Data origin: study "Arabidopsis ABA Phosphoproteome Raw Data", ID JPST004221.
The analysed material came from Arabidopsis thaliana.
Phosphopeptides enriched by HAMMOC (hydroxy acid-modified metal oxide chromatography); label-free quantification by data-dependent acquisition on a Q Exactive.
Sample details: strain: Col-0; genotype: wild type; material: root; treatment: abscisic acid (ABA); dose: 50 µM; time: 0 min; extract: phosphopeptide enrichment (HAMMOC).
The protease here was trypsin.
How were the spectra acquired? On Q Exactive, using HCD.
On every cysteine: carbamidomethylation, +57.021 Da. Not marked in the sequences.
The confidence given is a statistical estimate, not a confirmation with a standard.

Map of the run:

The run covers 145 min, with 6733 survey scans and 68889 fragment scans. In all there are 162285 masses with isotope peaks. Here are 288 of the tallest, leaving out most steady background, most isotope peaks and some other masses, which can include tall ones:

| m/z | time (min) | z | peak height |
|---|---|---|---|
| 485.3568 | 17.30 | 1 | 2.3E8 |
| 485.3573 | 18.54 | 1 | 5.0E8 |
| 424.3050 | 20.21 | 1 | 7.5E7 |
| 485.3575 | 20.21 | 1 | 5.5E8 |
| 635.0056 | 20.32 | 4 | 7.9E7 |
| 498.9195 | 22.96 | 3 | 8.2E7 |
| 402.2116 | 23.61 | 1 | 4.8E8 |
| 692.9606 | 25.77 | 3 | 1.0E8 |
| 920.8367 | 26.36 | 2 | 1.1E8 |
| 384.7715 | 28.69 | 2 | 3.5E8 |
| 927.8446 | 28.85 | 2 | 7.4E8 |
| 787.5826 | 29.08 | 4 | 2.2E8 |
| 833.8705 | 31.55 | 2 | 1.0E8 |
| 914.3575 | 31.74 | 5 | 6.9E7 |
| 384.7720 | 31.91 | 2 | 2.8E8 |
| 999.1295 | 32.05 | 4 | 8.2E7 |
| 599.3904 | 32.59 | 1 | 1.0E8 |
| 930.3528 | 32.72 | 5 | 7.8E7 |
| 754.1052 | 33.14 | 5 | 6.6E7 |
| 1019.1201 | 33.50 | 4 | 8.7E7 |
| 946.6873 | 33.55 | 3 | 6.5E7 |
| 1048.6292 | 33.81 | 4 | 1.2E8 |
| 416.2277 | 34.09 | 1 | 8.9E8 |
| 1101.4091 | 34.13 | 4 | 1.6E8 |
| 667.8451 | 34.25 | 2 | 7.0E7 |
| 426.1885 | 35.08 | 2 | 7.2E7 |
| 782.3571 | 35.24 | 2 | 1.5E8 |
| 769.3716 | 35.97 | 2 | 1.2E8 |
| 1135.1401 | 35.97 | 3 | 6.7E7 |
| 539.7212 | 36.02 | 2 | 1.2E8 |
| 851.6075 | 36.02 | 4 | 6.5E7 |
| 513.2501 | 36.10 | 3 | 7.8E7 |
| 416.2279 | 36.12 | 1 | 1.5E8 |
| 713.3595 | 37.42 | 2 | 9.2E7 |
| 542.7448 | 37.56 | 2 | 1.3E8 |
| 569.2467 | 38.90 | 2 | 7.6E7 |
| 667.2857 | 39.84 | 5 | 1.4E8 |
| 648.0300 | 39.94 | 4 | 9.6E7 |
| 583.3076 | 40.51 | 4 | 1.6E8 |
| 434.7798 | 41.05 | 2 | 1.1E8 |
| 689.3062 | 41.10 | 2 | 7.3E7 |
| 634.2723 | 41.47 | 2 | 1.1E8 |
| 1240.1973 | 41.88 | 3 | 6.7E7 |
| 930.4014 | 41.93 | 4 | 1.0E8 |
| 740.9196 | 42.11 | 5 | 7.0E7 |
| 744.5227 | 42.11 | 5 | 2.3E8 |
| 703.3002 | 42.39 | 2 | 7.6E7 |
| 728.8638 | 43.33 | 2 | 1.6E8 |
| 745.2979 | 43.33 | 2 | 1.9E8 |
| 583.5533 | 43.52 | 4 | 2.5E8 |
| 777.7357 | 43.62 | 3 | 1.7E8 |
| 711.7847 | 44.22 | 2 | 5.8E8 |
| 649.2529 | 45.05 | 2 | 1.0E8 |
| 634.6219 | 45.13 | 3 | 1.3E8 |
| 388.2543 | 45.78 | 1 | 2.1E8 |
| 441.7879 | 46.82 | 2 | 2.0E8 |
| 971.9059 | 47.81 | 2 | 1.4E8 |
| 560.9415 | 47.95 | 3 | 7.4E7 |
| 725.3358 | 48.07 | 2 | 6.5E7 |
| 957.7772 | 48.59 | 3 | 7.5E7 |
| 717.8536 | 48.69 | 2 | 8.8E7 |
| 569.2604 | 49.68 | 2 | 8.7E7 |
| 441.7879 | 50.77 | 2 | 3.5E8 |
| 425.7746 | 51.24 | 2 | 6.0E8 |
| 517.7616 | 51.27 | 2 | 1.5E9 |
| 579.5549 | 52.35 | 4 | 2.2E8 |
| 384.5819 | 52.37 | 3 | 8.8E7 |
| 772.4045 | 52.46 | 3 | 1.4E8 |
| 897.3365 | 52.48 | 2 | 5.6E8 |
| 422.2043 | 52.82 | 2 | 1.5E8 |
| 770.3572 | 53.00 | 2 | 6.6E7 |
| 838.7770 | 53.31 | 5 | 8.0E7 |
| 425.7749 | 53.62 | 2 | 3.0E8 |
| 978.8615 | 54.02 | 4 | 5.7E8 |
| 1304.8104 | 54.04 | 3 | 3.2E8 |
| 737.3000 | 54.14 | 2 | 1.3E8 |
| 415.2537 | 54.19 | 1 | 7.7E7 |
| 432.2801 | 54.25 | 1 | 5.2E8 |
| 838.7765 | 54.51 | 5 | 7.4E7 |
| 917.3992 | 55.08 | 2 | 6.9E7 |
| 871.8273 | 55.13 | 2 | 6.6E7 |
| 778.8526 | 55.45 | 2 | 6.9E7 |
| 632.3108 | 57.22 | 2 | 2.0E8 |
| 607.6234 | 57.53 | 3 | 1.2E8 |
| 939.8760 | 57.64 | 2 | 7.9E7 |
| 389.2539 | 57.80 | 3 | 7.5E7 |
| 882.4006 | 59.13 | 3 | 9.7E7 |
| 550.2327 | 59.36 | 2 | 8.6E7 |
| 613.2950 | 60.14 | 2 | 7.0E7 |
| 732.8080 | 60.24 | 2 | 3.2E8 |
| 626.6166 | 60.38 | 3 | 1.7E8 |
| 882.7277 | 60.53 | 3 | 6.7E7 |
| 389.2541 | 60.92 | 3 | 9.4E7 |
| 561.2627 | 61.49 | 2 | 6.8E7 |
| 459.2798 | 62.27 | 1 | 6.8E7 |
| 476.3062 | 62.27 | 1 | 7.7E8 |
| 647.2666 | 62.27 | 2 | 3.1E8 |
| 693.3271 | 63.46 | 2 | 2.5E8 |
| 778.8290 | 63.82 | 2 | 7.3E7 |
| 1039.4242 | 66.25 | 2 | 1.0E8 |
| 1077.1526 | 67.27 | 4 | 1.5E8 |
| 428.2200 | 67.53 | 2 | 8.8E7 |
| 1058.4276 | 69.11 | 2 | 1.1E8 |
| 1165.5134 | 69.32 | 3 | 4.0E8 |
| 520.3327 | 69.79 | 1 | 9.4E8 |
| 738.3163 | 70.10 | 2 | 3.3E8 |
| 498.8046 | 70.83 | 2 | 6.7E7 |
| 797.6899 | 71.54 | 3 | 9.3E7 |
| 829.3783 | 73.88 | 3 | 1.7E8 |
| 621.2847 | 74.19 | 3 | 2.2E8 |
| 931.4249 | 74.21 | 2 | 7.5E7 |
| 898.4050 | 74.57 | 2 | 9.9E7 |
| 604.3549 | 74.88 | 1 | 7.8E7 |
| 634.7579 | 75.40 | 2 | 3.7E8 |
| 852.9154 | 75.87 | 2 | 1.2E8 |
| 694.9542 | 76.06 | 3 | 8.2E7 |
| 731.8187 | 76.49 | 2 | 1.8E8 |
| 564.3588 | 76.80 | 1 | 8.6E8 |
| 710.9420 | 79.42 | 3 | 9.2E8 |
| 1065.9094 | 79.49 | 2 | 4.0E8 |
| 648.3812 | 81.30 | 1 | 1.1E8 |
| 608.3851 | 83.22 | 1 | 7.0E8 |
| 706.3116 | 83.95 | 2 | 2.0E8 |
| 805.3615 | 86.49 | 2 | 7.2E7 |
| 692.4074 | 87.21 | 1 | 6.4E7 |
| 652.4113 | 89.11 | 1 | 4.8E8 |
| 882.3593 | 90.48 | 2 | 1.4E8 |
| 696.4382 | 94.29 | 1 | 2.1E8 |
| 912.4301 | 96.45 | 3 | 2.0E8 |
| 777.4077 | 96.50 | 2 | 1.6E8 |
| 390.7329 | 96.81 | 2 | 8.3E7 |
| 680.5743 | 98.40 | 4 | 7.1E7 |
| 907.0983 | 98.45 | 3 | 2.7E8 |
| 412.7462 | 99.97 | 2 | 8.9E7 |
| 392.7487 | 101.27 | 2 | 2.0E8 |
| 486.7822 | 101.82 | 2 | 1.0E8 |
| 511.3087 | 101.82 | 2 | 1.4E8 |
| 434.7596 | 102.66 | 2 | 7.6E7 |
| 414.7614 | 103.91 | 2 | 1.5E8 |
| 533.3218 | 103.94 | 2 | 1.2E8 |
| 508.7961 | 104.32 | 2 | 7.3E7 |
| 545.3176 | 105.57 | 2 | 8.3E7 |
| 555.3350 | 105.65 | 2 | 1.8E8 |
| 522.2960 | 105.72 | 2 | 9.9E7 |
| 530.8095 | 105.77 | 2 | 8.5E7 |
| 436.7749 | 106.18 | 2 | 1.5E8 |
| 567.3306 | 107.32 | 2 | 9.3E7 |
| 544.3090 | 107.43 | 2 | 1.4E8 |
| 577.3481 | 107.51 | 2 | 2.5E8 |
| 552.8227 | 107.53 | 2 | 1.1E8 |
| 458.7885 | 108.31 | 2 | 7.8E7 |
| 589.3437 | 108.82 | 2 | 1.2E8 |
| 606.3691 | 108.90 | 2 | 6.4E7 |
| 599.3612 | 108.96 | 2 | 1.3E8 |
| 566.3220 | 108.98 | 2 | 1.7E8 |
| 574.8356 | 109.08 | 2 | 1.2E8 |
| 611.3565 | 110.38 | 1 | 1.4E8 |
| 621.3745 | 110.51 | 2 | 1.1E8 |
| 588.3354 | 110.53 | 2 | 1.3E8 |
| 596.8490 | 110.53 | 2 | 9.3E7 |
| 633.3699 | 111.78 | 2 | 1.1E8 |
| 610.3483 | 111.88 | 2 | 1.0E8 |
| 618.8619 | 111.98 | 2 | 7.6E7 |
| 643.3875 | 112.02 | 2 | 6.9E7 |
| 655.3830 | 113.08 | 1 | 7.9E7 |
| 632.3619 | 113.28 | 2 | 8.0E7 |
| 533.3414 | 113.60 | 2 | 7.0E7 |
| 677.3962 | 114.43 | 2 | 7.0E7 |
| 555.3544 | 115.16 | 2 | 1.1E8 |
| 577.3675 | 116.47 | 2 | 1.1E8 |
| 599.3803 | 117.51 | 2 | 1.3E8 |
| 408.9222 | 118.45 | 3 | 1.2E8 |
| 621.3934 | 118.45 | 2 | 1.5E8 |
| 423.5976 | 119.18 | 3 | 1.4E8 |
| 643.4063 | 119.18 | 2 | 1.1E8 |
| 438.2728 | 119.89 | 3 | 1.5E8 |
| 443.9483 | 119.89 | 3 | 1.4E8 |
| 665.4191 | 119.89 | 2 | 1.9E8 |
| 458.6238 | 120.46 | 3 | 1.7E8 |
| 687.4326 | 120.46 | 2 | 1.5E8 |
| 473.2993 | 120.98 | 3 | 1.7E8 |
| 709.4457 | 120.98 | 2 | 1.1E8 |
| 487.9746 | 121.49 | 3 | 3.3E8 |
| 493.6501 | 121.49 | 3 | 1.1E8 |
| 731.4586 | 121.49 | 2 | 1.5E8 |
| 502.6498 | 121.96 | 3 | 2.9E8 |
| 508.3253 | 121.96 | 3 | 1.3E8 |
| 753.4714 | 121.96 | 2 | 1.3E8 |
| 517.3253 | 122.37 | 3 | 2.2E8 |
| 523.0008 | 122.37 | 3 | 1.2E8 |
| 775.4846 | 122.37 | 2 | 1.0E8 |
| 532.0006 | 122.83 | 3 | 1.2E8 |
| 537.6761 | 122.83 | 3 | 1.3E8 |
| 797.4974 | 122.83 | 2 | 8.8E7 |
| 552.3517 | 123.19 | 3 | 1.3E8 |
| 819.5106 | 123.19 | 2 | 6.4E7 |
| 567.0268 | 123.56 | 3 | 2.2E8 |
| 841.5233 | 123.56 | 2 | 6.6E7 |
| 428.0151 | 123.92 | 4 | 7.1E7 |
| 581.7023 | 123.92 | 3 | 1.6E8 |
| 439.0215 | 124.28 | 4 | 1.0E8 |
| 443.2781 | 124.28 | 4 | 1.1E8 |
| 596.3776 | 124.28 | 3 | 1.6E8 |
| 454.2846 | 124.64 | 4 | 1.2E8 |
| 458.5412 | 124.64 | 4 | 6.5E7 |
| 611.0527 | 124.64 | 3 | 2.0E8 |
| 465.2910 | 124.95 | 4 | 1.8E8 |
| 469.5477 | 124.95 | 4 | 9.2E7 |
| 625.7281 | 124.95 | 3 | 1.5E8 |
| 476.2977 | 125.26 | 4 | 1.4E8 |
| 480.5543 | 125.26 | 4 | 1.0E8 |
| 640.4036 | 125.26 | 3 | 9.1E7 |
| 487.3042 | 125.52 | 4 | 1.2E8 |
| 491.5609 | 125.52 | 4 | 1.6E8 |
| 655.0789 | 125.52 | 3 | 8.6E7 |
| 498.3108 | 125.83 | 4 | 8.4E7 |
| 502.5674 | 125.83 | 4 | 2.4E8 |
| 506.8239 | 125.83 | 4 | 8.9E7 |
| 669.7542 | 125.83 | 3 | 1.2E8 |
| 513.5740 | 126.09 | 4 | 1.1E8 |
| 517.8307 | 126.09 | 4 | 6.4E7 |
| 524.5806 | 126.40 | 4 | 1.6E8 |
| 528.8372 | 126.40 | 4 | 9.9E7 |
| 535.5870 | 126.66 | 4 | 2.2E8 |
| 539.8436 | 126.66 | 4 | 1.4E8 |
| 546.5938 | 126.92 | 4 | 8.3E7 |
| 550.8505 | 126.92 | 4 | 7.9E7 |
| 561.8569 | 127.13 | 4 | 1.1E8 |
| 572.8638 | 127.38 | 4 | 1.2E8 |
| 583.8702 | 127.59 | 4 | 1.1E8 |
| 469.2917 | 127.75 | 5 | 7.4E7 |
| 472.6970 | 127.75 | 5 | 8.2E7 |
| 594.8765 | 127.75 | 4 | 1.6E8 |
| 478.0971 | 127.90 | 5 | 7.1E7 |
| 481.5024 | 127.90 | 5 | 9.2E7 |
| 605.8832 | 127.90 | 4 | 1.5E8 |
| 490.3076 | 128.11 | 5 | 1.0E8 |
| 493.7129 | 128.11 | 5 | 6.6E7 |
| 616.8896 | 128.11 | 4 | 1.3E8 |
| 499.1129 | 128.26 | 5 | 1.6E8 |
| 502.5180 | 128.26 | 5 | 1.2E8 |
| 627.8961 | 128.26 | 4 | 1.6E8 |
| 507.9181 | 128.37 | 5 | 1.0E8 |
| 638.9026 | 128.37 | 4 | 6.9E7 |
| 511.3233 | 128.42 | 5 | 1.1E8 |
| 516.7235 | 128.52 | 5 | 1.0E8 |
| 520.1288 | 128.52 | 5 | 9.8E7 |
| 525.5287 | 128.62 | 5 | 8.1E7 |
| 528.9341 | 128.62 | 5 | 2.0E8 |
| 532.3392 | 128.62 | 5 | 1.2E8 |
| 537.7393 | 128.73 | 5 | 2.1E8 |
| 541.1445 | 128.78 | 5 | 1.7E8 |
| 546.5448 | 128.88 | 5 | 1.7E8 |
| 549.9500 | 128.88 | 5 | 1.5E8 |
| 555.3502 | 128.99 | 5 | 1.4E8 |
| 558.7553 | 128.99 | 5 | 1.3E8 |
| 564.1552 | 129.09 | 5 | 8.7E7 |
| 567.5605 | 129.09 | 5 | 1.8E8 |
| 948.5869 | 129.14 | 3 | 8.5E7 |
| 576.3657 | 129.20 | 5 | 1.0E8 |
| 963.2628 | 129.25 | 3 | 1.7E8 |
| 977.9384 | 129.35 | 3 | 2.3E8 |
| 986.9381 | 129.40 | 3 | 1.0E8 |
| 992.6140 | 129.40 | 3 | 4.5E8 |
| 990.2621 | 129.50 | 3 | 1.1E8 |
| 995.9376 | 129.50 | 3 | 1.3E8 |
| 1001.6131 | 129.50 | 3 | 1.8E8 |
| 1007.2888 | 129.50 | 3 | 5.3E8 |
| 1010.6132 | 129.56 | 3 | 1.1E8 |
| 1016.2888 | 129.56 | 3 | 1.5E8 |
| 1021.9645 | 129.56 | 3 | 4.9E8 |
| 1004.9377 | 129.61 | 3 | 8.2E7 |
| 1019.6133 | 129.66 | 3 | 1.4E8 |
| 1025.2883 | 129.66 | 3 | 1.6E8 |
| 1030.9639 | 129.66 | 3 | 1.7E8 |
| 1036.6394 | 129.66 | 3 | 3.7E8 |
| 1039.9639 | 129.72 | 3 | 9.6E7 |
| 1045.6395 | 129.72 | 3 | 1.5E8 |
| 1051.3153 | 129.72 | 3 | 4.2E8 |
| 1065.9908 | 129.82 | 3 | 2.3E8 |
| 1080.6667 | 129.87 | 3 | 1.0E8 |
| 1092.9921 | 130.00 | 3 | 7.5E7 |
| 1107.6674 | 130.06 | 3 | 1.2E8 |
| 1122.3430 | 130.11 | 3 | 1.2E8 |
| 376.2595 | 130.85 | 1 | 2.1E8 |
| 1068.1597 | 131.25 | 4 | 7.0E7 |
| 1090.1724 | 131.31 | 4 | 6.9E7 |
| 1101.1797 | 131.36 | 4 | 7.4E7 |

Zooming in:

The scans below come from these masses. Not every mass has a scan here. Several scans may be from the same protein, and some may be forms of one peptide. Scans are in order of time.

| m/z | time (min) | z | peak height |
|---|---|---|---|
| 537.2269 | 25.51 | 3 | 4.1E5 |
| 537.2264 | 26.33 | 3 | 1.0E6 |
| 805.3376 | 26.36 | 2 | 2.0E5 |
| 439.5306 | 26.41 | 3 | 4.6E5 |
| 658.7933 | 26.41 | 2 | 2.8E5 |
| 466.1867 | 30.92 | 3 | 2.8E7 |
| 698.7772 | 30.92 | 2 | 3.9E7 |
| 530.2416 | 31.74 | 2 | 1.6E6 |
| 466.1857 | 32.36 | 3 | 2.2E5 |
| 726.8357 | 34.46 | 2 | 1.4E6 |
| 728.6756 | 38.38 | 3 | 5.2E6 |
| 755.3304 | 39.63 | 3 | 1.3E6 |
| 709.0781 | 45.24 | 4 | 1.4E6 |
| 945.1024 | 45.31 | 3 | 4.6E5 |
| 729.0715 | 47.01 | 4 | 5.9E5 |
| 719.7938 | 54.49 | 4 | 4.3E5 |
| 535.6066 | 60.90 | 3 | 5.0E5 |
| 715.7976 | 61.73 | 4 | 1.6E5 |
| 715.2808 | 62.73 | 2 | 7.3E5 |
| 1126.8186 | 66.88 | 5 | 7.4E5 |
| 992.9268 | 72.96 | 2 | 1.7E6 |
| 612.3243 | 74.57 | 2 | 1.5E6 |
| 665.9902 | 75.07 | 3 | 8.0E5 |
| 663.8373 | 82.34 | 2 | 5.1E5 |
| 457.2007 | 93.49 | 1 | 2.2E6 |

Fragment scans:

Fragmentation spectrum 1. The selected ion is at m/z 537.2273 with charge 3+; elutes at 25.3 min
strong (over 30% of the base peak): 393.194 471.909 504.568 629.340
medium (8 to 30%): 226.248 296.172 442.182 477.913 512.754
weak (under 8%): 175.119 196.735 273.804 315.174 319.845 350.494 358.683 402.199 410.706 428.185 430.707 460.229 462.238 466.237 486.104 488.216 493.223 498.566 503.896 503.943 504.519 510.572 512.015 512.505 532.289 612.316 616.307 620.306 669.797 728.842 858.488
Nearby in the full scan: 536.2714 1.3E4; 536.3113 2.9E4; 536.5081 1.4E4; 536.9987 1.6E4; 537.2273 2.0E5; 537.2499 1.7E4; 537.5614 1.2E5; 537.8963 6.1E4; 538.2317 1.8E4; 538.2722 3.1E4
Rank 1: GRNYS[+79.9663]RS[+79.9663]PPPYR (0.80); alternatively GRNY[+79.9663]SRS[+79.9663]PPPYR (0.05)
The site of the modification is ambiguous.
Source protein: Serine/arginine-rich splicing factor RSZ22A (RSZ22A, Q9SJA6)
Matched peaks for the leading candidate: 175.119 is y1 | 315.174 is y5^2+ | 358.683 is b6-H3PO4^2+ | 442.182 is b7-H3PO4^2+ | 504.568 is prec-H3PO4^3+ | 532.289 is y4 | 612.316 is y5-NH3 | 629.340 is y5

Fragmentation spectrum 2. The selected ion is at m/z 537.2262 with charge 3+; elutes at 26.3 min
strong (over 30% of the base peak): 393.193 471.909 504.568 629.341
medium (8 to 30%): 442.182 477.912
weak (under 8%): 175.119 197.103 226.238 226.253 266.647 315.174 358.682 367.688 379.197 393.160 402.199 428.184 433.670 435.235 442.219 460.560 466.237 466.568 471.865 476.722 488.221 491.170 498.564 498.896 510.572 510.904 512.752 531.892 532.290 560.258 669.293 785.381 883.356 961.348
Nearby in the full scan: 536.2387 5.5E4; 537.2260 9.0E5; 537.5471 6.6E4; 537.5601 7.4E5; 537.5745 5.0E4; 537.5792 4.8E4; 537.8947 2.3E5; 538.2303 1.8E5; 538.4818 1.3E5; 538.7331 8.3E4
Rank 1: GRNYS[+79.9663]RS[+79.9663]PPPYR (0.98)
Source protein: Serine/arginine-rich splicing factor RSZ22A (RSZ22A, Q9SJA6)
Matched peaks: 175.119 is y1 | 197.103 is b2-NH3 | 266.647 is y4^2+ | 315.174 is y5^2+ | 358.682 is b6-H3PO4^2+ | 435.235 is y3 | 442.182 is b7-H3PO4^2+ | 476.722 is y7^2+ | 491.170 is b7^2+ | 504.568 is prec-H3PO4^3+ | 532.290 is y4 | 560.258 is b5-H3PO4 | 629.341 is y5 | 669.293 is b11-H3PO4^2+ | 883.356 is b7-H3PO4

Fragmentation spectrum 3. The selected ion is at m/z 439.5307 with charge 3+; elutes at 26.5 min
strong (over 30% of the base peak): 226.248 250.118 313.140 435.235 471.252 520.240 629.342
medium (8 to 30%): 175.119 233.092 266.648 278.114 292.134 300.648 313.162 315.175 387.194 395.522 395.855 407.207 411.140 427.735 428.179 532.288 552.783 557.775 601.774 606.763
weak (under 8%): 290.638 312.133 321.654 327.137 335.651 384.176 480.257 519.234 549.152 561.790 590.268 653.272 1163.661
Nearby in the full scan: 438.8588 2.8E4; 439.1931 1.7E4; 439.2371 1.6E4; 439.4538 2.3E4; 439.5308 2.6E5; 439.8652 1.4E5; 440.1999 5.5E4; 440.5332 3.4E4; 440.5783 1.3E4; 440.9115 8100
Relative to scan 2, the neutral mass is about 293.09 Da lighter. Shared peaks include that scan's y1, y3, y4, y4^2+, y5 and y5^2+.
Rank 1: NYSRS[+79.9663]PPPYR (0.95)
Source protein: Serine/arginine-rich splicing factor RSZ22A (RSZ22A, Q9SJA6)
Matched peaks: 175.119 is y1 | 250.118 is a2 | 266.648 is y4^2+ | 278.114 is b2 | 315.175 is y5^2+ | 407.207 is YSR internal | 411.140 is SRS[+79.9663] internal | 427.735 is y7-H3PO4^2+ | 435.235 is y3 | 471.252 is y8-H3PO4^2+ | 520.240 is y8^2+ | 532.288 is y4 | 552.783 is y9-H3PO4^2+ | 590.268 is b5-H3PO4 | 601.774 is y9^2+ | 629.342 is y5

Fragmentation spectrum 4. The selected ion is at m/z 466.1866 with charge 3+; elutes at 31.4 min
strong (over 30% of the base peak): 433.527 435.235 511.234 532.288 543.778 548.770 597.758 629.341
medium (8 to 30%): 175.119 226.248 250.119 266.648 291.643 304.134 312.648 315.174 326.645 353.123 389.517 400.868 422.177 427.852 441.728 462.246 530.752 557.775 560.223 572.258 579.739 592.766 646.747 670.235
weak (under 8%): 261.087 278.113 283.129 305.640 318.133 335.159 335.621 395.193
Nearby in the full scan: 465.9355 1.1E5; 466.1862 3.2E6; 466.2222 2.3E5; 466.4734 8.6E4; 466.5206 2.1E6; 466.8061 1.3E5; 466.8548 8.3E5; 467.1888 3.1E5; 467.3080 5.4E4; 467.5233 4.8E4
Compared with scan 3, the neutral mass is about 79.97 Da heavier. Recurring here: scan 3's b2, y1, y3, y4, y4^2+, y5 and y5^2+. Moved by the same mass, divided by the ion's charge: that scan's y8^2+ to 560.223.
Rank 1: NYS[+79.9663]RS[+79.9663]PPPYR (0.99)
Source protein: Serine/arginine-rich splicing factor RSZ22A (RSZ22A, Q9SJA6)
Matched peaks: 175.119 is y1 | 250.119 is a2 | 261.087 is b2-NH3 | 266.648 is y4^2+ | 278.113 is b2 | 315.174 is y5^2+ | 335.621 is b5-H3PO4^2+ | 433.527 is prec-H3PO4^3+ | 435.235 is y3 | 511.234 is y8-H3PO4^2+ | 532.288 is y4 | 560.223 is y8^2+ | 592.766 is y9-H3PO4^2+ | 629.341 is y5 | 670.235 is b5-H3PO4

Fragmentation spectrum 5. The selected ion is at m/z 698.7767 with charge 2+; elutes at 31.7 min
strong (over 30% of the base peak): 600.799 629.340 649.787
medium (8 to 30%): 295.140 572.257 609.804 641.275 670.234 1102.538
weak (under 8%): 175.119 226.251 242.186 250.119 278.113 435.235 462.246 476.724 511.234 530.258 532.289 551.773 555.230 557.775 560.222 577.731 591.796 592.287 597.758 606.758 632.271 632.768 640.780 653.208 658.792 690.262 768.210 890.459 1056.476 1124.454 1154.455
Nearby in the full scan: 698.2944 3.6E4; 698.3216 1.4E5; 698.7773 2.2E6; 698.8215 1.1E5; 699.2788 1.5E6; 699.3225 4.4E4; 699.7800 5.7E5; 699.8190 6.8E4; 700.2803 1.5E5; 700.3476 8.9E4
Same neutral mass as scan 4, at another charge and at about the same time. Recurring here: that scan's b2, y1, y3, y4, y5 and y8^2+.
Rank 1: NYS[+79.9663]RS[+79.9663]PPPYR (0.99)
Source protein: Serine/arginine-rich splicing factor RSZ22A (RSZ22A, Q9SJA6)
Matched peaks: 175.119 is y1 | 250.119 is a2 | 278.113 is b2 | 435.235 is y3 | 476.724 is y7^2+ | 511.234 is y8-H3PO4^2+ | 532.289 is y4 | 560.222 is y8^2+ | 629.340 is y5 | 649.787 is prec-H3PO4^2+ | 670.234 is b5-H3PO4 | 690.262 is prec-NH3^2+ | 768.210 is b5 | 1124.454 is b9-H3PO4

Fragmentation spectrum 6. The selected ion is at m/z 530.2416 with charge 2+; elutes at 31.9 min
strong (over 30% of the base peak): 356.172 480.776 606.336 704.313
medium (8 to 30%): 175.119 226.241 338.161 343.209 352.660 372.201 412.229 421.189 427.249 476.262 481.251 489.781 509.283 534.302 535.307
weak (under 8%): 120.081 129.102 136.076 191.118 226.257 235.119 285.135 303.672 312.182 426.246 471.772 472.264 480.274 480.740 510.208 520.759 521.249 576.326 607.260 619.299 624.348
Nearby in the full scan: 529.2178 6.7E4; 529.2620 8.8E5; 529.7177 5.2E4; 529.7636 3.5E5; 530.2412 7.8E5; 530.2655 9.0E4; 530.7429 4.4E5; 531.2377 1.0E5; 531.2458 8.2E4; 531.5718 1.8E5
Rank 1: AFHPPS[+79.9663]PAR (0.99)
Source protein: CDPK-related kinase 2 (CRK2, Q9LJL9)
Matched peaks: 120.081 is Imm-F | 175.119 is y1 | 191.118 is a2 | 235.119 is HP internal | 285.135 is FH internal | 303.672 is y6-H3PO4^2+ | 338.161 is b3-H2O | 343.209 is y3 | 352.660 is y6^2+ | 356.172 is b3 | 372.201 is y7-H3PO4^2+ | 412.229 is y4-H3PO4 | 421.189 is y7^2+ | 481.251 is prec-H3PO4^2+ | 509.283 is y5-H3PO4 | 510.208 is y4 | 606.336 is y6-H3PO4 | 607.260 is y5 | 619.299 is b6-H3PO4 | 704.313 is y6

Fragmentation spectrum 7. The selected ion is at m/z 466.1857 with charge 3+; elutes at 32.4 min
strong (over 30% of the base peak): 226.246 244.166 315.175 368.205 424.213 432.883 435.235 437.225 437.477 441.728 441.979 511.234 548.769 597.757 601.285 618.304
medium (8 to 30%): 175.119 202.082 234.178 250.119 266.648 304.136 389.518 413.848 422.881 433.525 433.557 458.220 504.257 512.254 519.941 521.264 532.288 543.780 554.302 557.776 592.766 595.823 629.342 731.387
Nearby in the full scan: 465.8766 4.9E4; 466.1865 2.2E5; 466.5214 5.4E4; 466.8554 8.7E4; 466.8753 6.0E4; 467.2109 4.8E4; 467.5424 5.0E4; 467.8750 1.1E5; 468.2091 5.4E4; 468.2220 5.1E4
Same precursor as scan 4. Shared peaks include that scan's y1, y3, y4, y4^2+, y5 and y5^2+.
Rank 1: NYS[+79.9663]RS[+79.9663]PPPYR (0.95)
Source protein: Serine/arginine-rich splicing factor RSZ22A (RSZ22A, Q9SJA6)
Matched peaks: 175.119 is y1 | 250.119 is a2 | 266.648 is y4^2+ | 315.175 is y5^2+ | 433.525 is prec-H3PO4^3+ | 435.235 is y3 | 511.234 is y8-H3PO4^2+ | 532.288 is y4 | 592.766 is y9-H3PO4^2+ | 629.342 is y5

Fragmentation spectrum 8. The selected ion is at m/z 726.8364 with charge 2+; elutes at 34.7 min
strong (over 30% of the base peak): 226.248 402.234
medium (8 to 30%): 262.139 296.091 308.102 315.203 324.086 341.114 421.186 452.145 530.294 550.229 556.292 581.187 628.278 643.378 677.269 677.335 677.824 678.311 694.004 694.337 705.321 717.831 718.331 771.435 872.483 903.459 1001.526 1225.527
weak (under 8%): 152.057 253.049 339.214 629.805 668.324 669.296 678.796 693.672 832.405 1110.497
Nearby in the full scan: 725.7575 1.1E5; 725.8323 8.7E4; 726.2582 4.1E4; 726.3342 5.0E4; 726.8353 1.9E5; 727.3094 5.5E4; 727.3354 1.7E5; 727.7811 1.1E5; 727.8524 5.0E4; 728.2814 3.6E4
Rank 1: not identified

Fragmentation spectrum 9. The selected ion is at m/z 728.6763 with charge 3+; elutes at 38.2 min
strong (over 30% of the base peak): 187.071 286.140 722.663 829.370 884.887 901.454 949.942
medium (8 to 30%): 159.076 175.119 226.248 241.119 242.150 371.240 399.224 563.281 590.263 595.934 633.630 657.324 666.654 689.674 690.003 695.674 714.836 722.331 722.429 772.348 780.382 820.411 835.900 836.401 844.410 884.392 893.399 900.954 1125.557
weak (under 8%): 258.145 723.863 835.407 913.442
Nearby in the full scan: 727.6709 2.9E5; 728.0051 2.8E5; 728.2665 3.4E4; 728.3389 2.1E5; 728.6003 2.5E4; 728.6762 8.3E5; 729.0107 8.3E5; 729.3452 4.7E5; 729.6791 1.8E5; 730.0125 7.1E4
Rank 1: DAVLQNDDSTPAHPGKS[+79.9663]PVR (0.99)
Source protein: CDPK-related kinase 2 (CRK2, Q9LJL9)
Matched peaks: 159.076 is a2 | 175.119 is y1 | 187.071 is b2 | 242.150 is LQ internal | 258.145 is a3 | 286.140 is b3 | 371.240 is y3 | 399.224 is b4 | 563.281 is y10^2+ | 633.630 is y17^3+ | 657.324 is y12^2+ | 666.654 is y18^3+ | 714.836 is y13^2+ | 722.331 is b14-H2O^2+ | 722.429 is y7-H3PO4 | 772.348 is y14^2+ | 780.382 is y15-H3PO4^2+ | 820.411 is y7 | 829.370 is y15^2+ | 844.410 is y16-H3PO4^2+ | 884.392 is y16-H2O^2+ | 884.887 is y16-NH3^2+ | 893.399 is y16^2+ | 900.954 is y17-H3PO4^2+ | 901.454 is y17-H3PO4^2+ 13C | 949.942 is y17^2+ | 1125.557 is y10

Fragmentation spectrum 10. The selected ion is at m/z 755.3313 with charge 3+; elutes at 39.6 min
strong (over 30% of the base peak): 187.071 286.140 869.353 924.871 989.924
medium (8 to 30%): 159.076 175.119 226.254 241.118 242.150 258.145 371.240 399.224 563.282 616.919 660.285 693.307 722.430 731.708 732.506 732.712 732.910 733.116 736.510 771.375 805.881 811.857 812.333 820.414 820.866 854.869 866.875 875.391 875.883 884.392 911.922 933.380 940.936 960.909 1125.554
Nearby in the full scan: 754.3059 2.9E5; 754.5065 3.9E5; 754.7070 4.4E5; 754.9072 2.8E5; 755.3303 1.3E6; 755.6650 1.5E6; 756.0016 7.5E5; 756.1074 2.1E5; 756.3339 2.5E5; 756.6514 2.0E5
Against scan 9, this peptide measures about 79.97 Da heavier. Recurring here: that scan's b2, b3, b4, y1, y3, y7, y10 and y10^2+. Moved by the same mass, divided by the ion's charge: scan 9's y14^2+ to 812.333, y15^2+ to 869.353, y16^2+ to 933.380, y17^2+ to 989.924, y17^3+ to 660.285.
Rank 1: DAVLQNDDST[+79.9663]PAHPGKS[+79.9663]PVR (0.60); alternatively DAVLQNDDS[+79.9663]TPAHPGKS[+79.9663]PVR (0.30)
The site of the modification is ambiguous.
Source protein: CDPK-related kinase 2 (CRK2, Q9LJL9)
Matched peaks for the leading candidate: 159.076 is a2 | 175.119 is y1 | 187.071 is b2 | 242.150 is LQ internal | 258.145 is a3 | 286.140 is b3 | 371.240 is y3 | 399.224 is b4 | 563.282 is y10^2+ | 660.285 is y17^3+ | 693.307 is y18^3+ | 722.430 is y7-H3PO4 | 812.333 is y14^2+ | 820.414 is y7 | 854.869 is b16-H2O^2+ | 869.353 is y15^2+ | 884.392 is y16-H3PO4^2+ | 924.871 is y16-NH3^2+ | 933.380 is y16^2+ | 940.936 is y17-H3PO4^2+ | 989.924 is y17^2+ | 1125.554 is y10

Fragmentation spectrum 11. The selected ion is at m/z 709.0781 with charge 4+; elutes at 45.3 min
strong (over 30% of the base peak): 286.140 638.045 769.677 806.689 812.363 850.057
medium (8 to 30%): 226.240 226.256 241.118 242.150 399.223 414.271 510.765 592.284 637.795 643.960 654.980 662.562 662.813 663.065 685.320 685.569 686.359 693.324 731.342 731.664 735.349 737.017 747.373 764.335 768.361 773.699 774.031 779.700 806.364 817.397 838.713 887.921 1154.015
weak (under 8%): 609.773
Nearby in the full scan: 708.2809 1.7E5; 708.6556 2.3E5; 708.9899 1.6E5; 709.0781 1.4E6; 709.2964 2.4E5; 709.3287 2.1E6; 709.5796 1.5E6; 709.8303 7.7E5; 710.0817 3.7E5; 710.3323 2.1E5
Compared with scan 9, this peptide measures about 649.28 Da heavier. Recurring here: scan 9's b3 and b4. Moved by the same mass, divided by the ion's charge: that scan's y10^2+ to 887.921 (y16^2+ here), y15^2+ to 1154.015 (y21^2+ here), y17^3+ to 850.057 (y23^3+ here).
Rank 1: DAVLQNDDSTPAHPGKS[+79.9663]PVRSS[+79.9663]PAVK (0.75); alternatively DAVLQNDDSTPAHPGKS[+79.9663]PVRS[+79.9663]SPAVK (0.15)
The site of the modification is ambiguous.
Source protein: CDPK-related kinase 2 (CRK2, Q9LJL9)
Matched peaks for the leading candidate: 242.150 is y5-H3PO4^2+ | 286.140 is b3 | 399.223 is b4 | 414.271 is y4 | 510.765 is y9^2+ | 592.284 is y16^3+ | 637.795 is y23^4+ | 638.045 is y23^4+ 13C | 654.980 is y18^3+ | 662.562 is y24^4+ | 662.813 is y24^4+ 13C | 663.065 is y24^4+ 13C2 | 686.359 is y13-H3PO4^2+ | 693.324 is y19^3+ | 731.664 is y20^3+ | 735.349 is y13^2+ | 769.677 is y21^3+ | 812.363 is y22^3+ | 850.057 is y23^3+ | 887.921 is y16^2+ | 1154.015 is y21^2+

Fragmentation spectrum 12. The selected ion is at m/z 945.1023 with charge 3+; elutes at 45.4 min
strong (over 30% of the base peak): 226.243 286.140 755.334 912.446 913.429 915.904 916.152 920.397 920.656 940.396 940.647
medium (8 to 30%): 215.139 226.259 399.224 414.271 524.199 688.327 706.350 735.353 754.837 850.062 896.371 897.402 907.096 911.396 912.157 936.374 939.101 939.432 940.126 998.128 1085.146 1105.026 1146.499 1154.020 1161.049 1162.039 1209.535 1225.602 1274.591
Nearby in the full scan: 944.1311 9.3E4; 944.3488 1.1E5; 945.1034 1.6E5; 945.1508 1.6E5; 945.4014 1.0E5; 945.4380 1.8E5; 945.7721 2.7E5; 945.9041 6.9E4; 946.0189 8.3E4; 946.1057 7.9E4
Rank 1: DAVLQNDDSTPAHPGKS[+79.9663]PVRSS[+79.9663]PAVK (0.40); alternatively DAVLQNDDSTPAHPGKS[+79.9663]PVRS[+79.9663]SPAVK (0.15); alternatively DAVLQNDDSTPAHPGKSPVRS[+79.9663]S[+79.9663]PAVK (0.05); alternatively other (0.40)
The site of the modification is ambiguous.
Source protein: CDPK-related kinase 2 (CRK2, Q9LJL9), if the peptide is right
Matched peaks for the leading candidate: 286.140 is b3 | 399.224 is b4 | 414.271 is y4 | 735.353 is y13^2+ | 850.062 is y23^3+ | 912.446 is prec-H3PO4^3+ | 939.101 is prec-H2O^3+ | 939.432 is prec-NH3^3+ | 940.396 is b9-H2O | 1105.026 is y21-H3PO4^2+ | 1154.020 is y21^2+ | 1209.535 is b12-H2O | 1225.602 is y23-H3PO4^2+ | 1274.591 is y23^2+

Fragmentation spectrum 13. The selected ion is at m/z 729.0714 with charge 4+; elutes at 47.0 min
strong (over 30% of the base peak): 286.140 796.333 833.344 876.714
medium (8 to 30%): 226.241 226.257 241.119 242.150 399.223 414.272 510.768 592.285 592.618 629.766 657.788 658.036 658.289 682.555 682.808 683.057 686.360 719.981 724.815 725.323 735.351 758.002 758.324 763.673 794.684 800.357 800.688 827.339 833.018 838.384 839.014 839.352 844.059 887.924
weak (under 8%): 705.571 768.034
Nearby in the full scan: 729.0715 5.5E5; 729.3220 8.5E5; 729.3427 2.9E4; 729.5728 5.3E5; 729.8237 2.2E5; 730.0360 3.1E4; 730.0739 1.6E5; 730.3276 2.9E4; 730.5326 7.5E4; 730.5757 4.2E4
Rank 1: DAVLQNDDST[+79.9663]PAHPGKS[+79.9663]PVRSS[+79.9663]PAVK (0.45); alternatively DAVLQNDDS[+79.9663]TPAHPGKS[+79.9663]PVRSS[+79.9663]PAVK (0.25); alternatively DAVLQNDDST[+79.9663]PAHPGKS[+79.9663]PVRS[+79.9663]SPAVK (0.10); alternatively DAVLQNDDS[+79.9663]TPAHPGKS[+79.9663]PVRS[+79.9663]SPAVK (0.05); alternatively other (0.15)
The site of the modification is ambiguous.
Source protein: CDPK-related kinase 2 (CRK2, Q9LJL9)
Matched peaks for the leading candidate: 242.150 is y5-H3PO4^2+ | 286.140 is b3 | 399.223 is b4 | 414.272 is y4 | 510.768 is y9^2+ | 592.285 is y16^3+ | 592.618 is y16^3+ 13C | 657.788 is y23^4+ | 658.036 is y23^4+ 13C | 658.289 is y23^4+ 13C2 | 682.555 is y24^4+ | 682.808 is y24^4+ 13C | 683.057 is y24^4+ 13C2 | 686.360 is y13-H3PO4^2+ | 719.981 is y19^3+ | 724.815 is prec-NH3^4+ | 735.351 is y13^2+ | 758.324 is y20^3+ | 796.333 is y21^3+ | 839.014 is y22^3+ | 839.352 is y22^3+ 13C | 876.714 is y23^3+ | 887.924 is y16^2+

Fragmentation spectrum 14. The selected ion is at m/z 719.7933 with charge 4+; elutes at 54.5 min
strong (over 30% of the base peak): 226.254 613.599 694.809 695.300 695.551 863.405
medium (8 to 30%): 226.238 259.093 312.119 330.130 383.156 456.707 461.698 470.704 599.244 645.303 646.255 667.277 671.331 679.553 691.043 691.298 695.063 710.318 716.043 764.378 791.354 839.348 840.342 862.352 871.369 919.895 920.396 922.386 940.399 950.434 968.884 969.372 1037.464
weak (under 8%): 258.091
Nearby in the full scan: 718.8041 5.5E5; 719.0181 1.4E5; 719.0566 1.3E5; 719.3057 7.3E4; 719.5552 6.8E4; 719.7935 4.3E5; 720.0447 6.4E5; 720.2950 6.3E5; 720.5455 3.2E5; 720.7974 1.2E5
Rank 1: DDDHKEVTPCYEAETSHPLYM[+15.9949]S[+79.9663]R (0.90)
Source protein: ATG8-interacting protein 2 (ATI2, Q8VY98)
Matched peaks: 258.091 is PC internal | 312.119 is EAE-H2O internal | 330.130 is EAE internal | 383.156 is y5^2+ | 461.698 is b8-H2O^2+ | 470.704 is b8^2+ | 599.244 is b10^2+ | 645.303 is y11-H3PO4^2+ | 646.255 is y15^3+ | 695.300 is prec-H3PO4^4+ | 695.551 is prec-H3PO4^4+ 13C | 764.378 is y6-H3PO4 | 791.354 is y13-H3PO4^2+ | 839.348 is b7 | 840.342 is y13^2+ | 862.352 is y6 | 871.369 is y14-H3PO4^2+ | 919.895 is y15-H3PO4^2+ | 920.396 is y15-H3PO4^2+ 13C | 922.386 is b8-H2O | 940.399 is b8 | 968.884 is y15^2+ | 1037.464 is b9

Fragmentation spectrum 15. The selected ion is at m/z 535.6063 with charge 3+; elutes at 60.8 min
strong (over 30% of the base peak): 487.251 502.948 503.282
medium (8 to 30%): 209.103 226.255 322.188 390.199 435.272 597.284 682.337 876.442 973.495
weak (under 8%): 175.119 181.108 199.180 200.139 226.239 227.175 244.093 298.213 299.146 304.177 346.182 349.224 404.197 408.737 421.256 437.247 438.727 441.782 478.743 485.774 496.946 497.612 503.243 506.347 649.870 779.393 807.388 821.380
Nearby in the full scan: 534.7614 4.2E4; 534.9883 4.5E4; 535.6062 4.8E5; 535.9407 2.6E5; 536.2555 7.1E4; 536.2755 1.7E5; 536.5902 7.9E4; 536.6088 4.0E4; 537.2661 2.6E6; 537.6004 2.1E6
Rank 1: HALIVPPS[+79.9663]LGGHGNR (0.99)
Source protein: Cellulose synthase A catalytic subunit 6 [UDP-forming] (CESA6, Q94JQ6)
Matched peaks: 175.119 is y1 | 181.108 is a2 | 199.180 is LI-CO internal | 209.103 is b2 | 227.175 is LI internal | 298.213 is ALI internal | 299.146 is y6^2+ | 304.177 is b3-H2O | 322.188 is b3 | 346.182 is y3 | 390.199 is y8-H3PO4^2+ | 435.272 is b4 | 438.727 is y9-H3PO4^2+ | 487.251 is y10-H3PO4^2+ | 502.948 is prec-H3PO4^3+ | 503.282 is prec-H3PO4^3+ 13C | 597.284 is y6 | 649.870 is y13-H3PO4^2+ | 779.393 is y8-H3PO4 | 876.442 is y9-H3PO4 | 973.495 is y10-H3PO4

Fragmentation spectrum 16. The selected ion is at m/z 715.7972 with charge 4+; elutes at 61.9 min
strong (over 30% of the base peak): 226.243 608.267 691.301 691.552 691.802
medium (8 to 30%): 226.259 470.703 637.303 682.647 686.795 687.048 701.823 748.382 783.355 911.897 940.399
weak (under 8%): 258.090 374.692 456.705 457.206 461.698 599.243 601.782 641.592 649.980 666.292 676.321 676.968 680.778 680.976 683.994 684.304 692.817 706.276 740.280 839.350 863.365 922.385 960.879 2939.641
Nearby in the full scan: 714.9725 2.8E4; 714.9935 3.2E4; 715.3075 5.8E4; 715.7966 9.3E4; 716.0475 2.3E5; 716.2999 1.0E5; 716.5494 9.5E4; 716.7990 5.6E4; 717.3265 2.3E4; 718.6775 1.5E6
Against scan 14, the neutral mass is about 15.98 Da lighter. Shared peaks include scan 14's b7, b8, b8^2+ and b10^2+. Shifted by that mass, divided by the ion's charge: that scan's y15^2+ to 960.879.
Rank 1: DDDHKEVTPCYEAETSHPLYMS[+79.9663]R (0.90)
Source protein: ATG8-interacting protein 2 (ATI2, Q8VY98)
Matched peaks: 374.692 is y6-H3PO4^2+ | 461.698 is b8-H2O^2+ | 470.703 is b8^2+ | 599.243 is b10^2+ | 601.782 is y10-H3PO4^2+ | 637.303 is y11-H3PO4^2+ | 680.778 is b11^2+ | 691.301 is prec-H3PO4^4+ | 691.552 is prec-H3PO4^4+ 13C | 691.802 is prec-H3PO4^4+ 13C2 | 701.823 is y12-H3PO4^2+ | 740.280 is b6 | 748.382 is y6-H3PO4 | 783.355 is y13-H3PO4^2+ | 839.350 is b7 | 863.365 is y14-H3PO4^2+ | 911.897 is y15-H3PO4^2+ | 922.385 is b8-H2O | 940.399 is b8 | 960.879 is y15^2+

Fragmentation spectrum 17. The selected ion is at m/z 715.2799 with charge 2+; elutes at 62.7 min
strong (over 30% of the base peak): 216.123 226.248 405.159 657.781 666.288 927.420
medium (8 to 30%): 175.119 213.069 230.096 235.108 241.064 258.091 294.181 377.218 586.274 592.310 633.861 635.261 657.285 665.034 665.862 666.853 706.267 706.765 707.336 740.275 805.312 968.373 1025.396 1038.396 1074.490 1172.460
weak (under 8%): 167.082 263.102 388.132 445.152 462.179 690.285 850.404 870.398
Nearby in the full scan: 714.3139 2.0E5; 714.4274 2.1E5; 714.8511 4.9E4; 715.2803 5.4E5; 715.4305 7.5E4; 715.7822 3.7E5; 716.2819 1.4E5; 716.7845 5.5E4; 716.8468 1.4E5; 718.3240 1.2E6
Rank 1: CPFGYDSQT[+79.9663]FK (0.90); alternatively CPFGYDS[+79.9663]QTFK (0.05)
The site of the modification is ambiguous.
Source protein: Protein NCA1 (NCA1, Q9M2V1)
Matched peaks for the leading candidate: 230.096 is a2 | 258.091 is b2 | 294.181 is y2 | 377.218 is y3-H3PO4 | 405.159 is b3 | 462.179 is b4 | 586.274 is y10-H3PO4^2+ | 592.310 is y5-H3PO4 | 635.261 is y10^2+ | 666.288 is prec-H3PO4^2+ | 690.285 is y5 | 706.267 is prec-H2O^2+ | 706.765 is prec-NH3^2+ | 707.336 is y6-H3PO4 | 740.275 is b6 | 805.312 is y6 | 870.398 is y7-H3PO4 | 927.420 is y8-H3PO4 | 968.373 is y7 | 1025.396 is y8 | 1038.396 is b9-H3PO4 | 1074.490 is y9-H3PO4 | 1172.460 is y9

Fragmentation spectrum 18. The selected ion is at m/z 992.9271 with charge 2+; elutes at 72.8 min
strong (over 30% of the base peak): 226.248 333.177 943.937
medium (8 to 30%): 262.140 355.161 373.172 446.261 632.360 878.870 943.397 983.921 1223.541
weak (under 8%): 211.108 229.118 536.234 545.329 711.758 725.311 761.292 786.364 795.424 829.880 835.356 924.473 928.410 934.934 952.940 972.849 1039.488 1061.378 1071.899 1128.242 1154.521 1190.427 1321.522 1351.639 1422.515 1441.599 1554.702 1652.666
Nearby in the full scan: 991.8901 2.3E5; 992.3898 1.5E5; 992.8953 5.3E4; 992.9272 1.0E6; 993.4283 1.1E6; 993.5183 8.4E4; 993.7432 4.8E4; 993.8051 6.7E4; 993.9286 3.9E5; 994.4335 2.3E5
Rank 1: [+42.0106]-SVSGYKS[+79.9663]DDEYSVIADK (0.99)
Source protein: Probable RNA helicase SDE3 (SDE3, Q8GYD9)
Matched peaks: 211.108 is b2-H2O | 229.118 is b2 | 262.140 is y2 | 333.177 is y3 | 355.161 is b4-H2O | 373.172 is b4 | 446.261 is y4 | 536.234 is b5 | 545.329 is y5 | 632.360 is y6 | 711.758 is b12-H2O^2+ | 725.311 is y12^2+ | 761.292 is b13-H2O^2+ | 786.364 is y14-H3PO4^2+ | 795.424 is y7 | 829.880 is y15-H3PO4^2+ | 835.356 is y14^2+ | 878.870 is y15^2+ | 924.473 is y8 | 928.410 is y16^2+ | 943.937 is prec-H3PO4^2+ | 983.921 is prec-H2O^2+ | 1039.488 is y9 | 1061.378 is b9 | 1154.521 is y10 | 1190.427 is b10 | 1223.541 is y11-H3PO4 | 1321.522 is y11 | 1351.639 is y12-H3PO4 | 1422.515 is b12-H2O | 1441.599 is b13-H3PO4 | 1554.702 is b14-H3PO4 | 1652.666 is b14

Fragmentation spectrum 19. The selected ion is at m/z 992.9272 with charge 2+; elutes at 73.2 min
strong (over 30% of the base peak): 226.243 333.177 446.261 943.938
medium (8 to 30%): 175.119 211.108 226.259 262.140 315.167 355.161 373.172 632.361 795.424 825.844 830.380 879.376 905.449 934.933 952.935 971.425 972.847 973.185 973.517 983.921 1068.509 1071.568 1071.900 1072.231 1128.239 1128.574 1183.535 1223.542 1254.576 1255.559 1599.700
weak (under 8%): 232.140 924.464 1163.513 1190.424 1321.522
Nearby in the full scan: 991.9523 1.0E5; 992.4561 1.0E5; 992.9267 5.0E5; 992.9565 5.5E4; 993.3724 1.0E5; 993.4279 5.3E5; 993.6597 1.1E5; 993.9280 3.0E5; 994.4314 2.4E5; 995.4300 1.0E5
The same precursor as scan 18 and at about the same time. The peaks in common include that scan's b10, y2, y3, y4, y6, y7, y8 and y11.
Rank 1: [+42.0106]-SVSGYKS[+79.9663]DDEYSVIADK (0.99)
Source protein: Probable RNA helicase SDE3 (SDE3, Q8GYD9)
Matched peaks: 211.108 is b2-H2O | 262.140 is y2 | 315.167 is y3-H2O | 333.177 is y3 | 355.161 is b4-H2O | 373.172 is b4 | 446.261 is y4 | 632.361 is y6 | 795.424 is y7 | 924.464 is y8 | 943.938 is prec-H3PO4^2+ | 983.921 is prec-H2O^2+ | 1190.424 is b10 | 1223.542 is y11-H3PO4 | 1321.522 is y11

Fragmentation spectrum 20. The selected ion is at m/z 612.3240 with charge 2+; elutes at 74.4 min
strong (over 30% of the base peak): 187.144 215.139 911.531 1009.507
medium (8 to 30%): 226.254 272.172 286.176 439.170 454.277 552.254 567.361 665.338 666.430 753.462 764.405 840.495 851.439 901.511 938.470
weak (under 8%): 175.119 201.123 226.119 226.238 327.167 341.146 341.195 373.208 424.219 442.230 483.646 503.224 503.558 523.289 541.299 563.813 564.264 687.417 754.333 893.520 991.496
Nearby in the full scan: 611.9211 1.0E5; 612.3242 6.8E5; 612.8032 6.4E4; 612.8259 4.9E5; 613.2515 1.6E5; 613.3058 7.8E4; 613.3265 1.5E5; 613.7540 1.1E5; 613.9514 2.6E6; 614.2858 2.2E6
Rank 1: TLASSVILS[+79.9663]PR (0.99)
Source protein: Probable E3 ubiquitin-protein ligase RHB1A (RHB1A, Q2HIJ8)
Matched peaks: 175.119 is y1 | 187.144 is a2 | 215.139 is b2 | 272.172 is y2 | 286.176 is b3 | 341.195 is y3-H3PO4 | 373.208 is b4 | 439.170 is y3 | 442.230 is b5-H2O | 454.277 is y4-H3PO4 | 541.299 is b6-H2O | 552.254 is y4 | 567.361 is y5-H3PO4 | 665.338 is y5 | 666.430 is y6-H3PO4 | 753.462 is y7-H3PO4 | 764.405 is y6 | 840.495 is y8-H3PO4 | 851.439 is y7 | 911.531 is y9-H3PO4 | 938.470 is y8 | 991.496 is y9-H2O | 1009.507 is y9

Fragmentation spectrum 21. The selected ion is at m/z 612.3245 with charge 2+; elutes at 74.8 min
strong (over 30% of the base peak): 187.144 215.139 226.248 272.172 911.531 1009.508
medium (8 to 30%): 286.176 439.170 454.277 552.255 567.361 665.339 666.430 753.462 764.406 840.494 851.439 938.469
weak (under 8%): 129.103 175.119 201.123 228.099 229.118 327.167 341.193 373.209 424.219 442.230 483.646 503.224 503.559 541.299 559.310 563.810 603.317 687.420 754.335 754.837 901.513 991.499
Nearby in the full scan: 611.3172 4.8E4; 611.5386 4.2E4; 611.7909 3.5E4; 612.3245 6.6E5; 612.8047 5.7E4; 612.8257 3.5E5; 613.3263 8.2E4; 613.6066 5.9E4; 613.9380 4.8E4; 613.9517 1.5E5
The same precursor as scan 20 and at about the same time. Recurring here: scan 20's y2, y3, y4, y5, y6, y7, y8 and y9.
Rank 1: TLASSVILS[+79.9663]PR (0.99)
Source protein: Probable E3 ubiquitin-protein ligase RHB1A (RHB1A, Q2HIJ8)
Matched peaks: 175.119 is y1 | 187.144 is a2 | 215.139 is b2 | 272.172 is y2 | 286.176 is b3 | 341.193 is y3-H3PO4 | 373.209 is b4 | 439.170 is y3 | 442.230 is b5-H2O | 454.277 is y4-H3PO4 | 541.299 is b6-H2O | 552.255 is y4 | 559.310 is b6 | 567.361 is y5-H3PO4 | 603.317 is prec-H2O^2+ | 665.339 is y5 | 666.430 is y6-H3PO4 | 753.462 is y7-H3PO4 | 764.406 is y6 | 840.494 is y8-H3PO4 | 851.439 is y7 | 911.531 is y9-H3PO4 | 938.469 is y8 | 991.499 is y9-H2O | 1009.508 is y9

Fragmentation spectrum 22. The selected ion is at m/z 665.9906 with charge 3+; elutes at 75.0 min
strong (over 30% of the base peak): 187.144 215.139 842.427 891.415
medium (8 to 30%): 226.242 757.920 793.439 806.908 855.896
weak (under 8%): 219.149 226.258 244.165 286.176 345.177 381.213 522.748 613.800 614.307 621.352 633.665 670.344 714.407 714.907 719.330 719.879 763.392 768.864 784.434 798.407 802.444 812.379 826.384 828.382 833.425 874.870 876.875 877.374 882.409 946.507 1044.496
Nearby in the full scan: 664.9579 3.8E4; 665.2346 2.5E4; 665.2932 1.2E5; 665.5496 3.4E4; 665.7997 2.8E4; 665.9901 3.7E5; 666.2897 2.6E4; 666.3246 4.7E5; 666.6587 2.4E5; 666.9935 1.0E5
Against scan 21, the neutral mass is about 772.32 Da heavier. Recurring here: scan 21's b2 and b3. Shifted by that mass: that scan's y2 to 1044.496 (y8 here).
Rank 1: TLASSVILS[+79.9663]PRKS[+79.9663]DFSK (0.90); alternatively TLASSVILS[+79.9663]PRKSDFS[+79.9663]K (0.10)
The site of the modification is ambiguous.
Source protein: Probable E3 ubiquitin-protein ligase RHB1A (RHB1A, Q2HIJ8)
Matched peaks for the leading candidate: 187.144 is a2 | 215.139 is b2 | 286.176 is b3 | 345.177 is ASSV internal | 381.213 is y3 | 522.748 is y8^2+ | 613.800 is y10-H3PO4^2+ | 614.307 is y10-H3PO4^2+ 13C | 670.344 is y11-H3PO4^2+ | 719.330 is y11^2+ | 719.879 is y12-H3PO4^2+ | 763.392 is y13-H3PO4^2+ | 768.864 is y12^2+ | 806.908 is y14-H3PO4^2+ | 812.379 is y13^2+ | 842.427 is y15-H3PO4^2+ | 855.896 is y14^2+ | 882.409 is y15-H2O^2+ | 891.415 is y15^2+ | 946.507 is y8-H3PO4 | 1044.496 is y8

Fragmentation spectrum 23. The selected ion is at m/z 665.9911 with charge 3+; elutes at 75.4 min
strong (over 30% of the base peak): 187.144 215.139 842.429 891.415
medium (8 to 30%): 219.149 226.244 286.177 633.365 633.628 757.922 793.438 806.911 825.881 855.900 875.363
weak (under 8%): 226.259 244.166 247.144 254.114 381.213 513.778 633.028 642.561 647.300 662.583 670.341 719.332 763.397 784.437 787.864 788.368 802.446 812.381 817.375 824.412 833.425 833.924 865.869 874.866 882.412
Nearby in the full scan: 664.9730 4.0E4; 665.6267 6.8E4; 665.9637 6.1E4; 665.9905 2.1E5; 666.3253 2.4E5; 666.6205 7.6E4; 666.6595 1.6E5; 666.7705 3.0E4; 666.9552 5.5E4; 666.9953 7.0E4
The same precursor as scan 22 and at about the same time. Shared peaks include scan 22's b2, b3, y3, y11^2+, y13^2+, y14^2+ and y15^2+.
Rank 1: TLASSVILS[+79.9663]PRKS[+79.9663]DFSK (0.80); alternatively TLASSVILS[+79.9663]PRKSDFS[+79.9663]K (0.05); alternatively other (0.15)
The site of the modification is ambiguous.
Source protein: Probable E3 ubiquitin-protein ligase RHB1A (RHB1A, Q2HIJ8)
Matched peaks for the leading candidate: 187.144 is a2 | 215.139 is b2 | 286.177 is b3 | 381.213 is y3 | 670.341 is y11-H3PO4^2+ | 719.332 is y11^2+ | 763.397 is y13-H3PO4^2+ | 806.911 is y14-H3PO4^2+ | 812.381 is y13^2+ | 842.429 is y15-H3PO4^2+ | 855.900 is y14^2+ | 882.412 is y15-H2O^2+ | 891.415 is y15^2+

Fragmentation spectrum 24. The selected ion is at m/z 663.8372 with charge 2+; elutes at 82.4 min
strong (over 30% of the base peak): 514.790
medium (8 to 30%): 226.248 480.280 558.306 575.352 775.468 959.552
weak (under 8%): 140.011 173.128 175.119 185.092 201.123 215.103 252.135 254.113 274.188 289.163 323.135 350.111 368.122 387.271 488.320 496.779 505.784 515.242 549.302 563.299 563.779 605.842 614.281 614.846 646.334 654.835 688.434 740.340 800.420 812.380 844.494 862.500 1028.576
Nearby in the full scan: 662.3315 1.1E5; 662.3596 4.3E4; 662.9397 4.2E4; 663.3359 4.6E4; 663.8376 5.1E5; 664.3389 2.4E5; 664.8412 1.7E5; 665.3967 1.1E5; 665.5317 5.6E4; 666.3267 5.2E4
Rank 1: LSS[+79.9663]PSSLSTLVR (0.99)
Source protein: Kinesin-like protein KIN-14I (KIN14I, F4IL57)
Matched peaks: 173.128 is a2 | 175.119 is y1 | 185.092 is PS internal | 201.123 is b2 | 274.188 is y2 | 350.111 is b3-H2O | 368.122 is b3 | 387.271 is y3 | 480.280 is y9^2+ | 488.320 is y4 | 514.790 is y10-H3PO4^2+ | 558.306 is y11-H3PO4^2+ | 563.779 is y10^2+ | 575.352 is y5 | 614.846 is prec-H3PO4^2+ | 654.835 is prec-H2O^2+ | 688.434 is y6 | 775.468 is y7 | 844.494 is y8-H2O | 862.500 is y8 | 959.552 is y9 | 1028.576 is y10-H3PO4

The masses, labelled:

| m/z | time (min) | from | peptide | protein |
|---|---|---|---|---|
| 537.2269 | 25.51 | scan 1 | GRNYS[+79.9663]RS[+79.9663]PPPYR (site uncertain) | RSZ22A |
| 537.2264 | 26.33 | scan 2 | GRNYS[+79.9663]RS[+79.9663]PPPYR | RSZ22A |
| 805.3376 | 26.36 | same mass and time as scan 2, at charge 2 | GRNYS[+79.9663]RS[+79.9663]PPPYR | RSZ22A |
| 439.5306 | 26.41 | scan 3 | NYSRS[+79.9663]PPPYR | RSZ22A |
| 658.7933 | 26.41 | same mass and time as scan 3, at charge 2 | NYSRS[+79.9663]PPPYR | RSZ22A |
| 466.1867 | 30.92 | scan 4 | NYS[+79.9663]RS[+79.9663]PPPYR | RSZ22A |
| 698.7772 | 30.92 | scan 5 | NYS[+79.9663]RS[+79.9663]PPPYR | RSZ22A |
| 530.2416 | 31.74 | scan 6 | AFHPPS[+79.9663]PAR | CRK2 |
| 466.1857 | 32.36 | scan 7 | NYS[+79.9663]RS[+79.9663]PPPYR | RSZ22A |
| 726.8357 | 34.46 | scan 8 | unlabelled | - |
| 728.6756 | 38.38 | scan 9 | DAVLQNDDSTPAHPGKS[+79.9663]PVR | CRK2 |
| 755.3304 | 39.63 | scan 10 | DAVLQNDDST[+79.9663]PAHPGKS[+79.9663]PVR (site uncertain) | CRK2 |
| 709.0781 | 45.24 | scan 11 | DAVLQNDDSTPAHPGKS[+79.9663]PVRSS[+79.9663]PAVK (site uncertain) | CRK2 |
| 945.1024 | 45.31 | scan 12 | DAVLQNDDSTPAHPGKS[+79.9663]PVRSS[+79.9663]PAVK (only a guess) | CRK2, if the peptide is right |
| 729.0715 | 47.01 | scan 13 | DAVLQNDDST[+79.9663]PAHPGKS[+79.9663]PVRSS[+79.9663]PAVK (site uncertain) | CRK2 |
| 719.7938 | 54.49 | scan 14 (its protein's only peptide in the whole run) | DDDHKEVTPCYEAETSHPLYM[+15.9949]S[+79.9663]R | ATI2 (rests on one peptide) |
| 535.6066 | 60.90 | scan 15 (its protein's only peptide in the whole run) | HALIVPPS[+79.9663]LGGHGNR | CESA6 (rests on one peptide) |
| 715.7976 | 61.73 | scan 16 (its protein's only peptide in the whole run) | DDDHKEVTPCYEAETSHPLYMS[+79.9663]R | ATI2 (rests on one peptide) |
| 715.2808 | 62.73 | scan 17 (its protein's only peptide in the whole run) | CPFGYDSQT[+79.9663]FK (site uncertain) | NCA1 (rests on one peptide) |
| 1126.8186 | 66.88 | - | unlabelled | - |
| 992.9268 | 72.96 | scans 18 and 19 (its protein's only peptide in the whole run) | [+42.0106]-SVSGYKS[+79.9663]DDEYSVIADK | SDE3 (rests on one peptide) |
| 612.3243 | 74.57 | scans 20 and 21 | TLASSVILS[+79.9663]PR | RHB1A |
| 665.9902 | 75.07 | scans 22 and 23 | TLASSVILS[+79.9663]PRKS[+79.9663]DFSK (site uncertain) | RHB1A |
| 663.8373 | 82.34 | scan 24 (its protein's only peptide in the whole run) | LSS[+79.9663]PSSLSTLVR | KIN14I (rests on one peptide) |
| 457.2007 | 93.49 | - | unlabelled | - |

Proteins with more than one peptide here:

- Scans 1, 2, 3, 4, 5 and 7: 2 peptides of Serine/arginine-rich splicing factor RSZ22A (RSZ22A, Q9SJA6). These scans cover residues 164-175 of its 196 residues.
- Scans 6, 9, 10, 11 and 13: 3 peptides of CDPK-related kinase 2 (CRK2, Q9LJL9). These scans cover residues 21-46 and 88-96 of its 599 residues. Scan 12 may belong here too.
- Scans 20, 21, 22 and 23: 2 peptides of Probable E3 ubiquitin-protein ligase RHB1A (RHB1A, Q2HIJ8). These scans cover residues 108-124 of its 190 residues.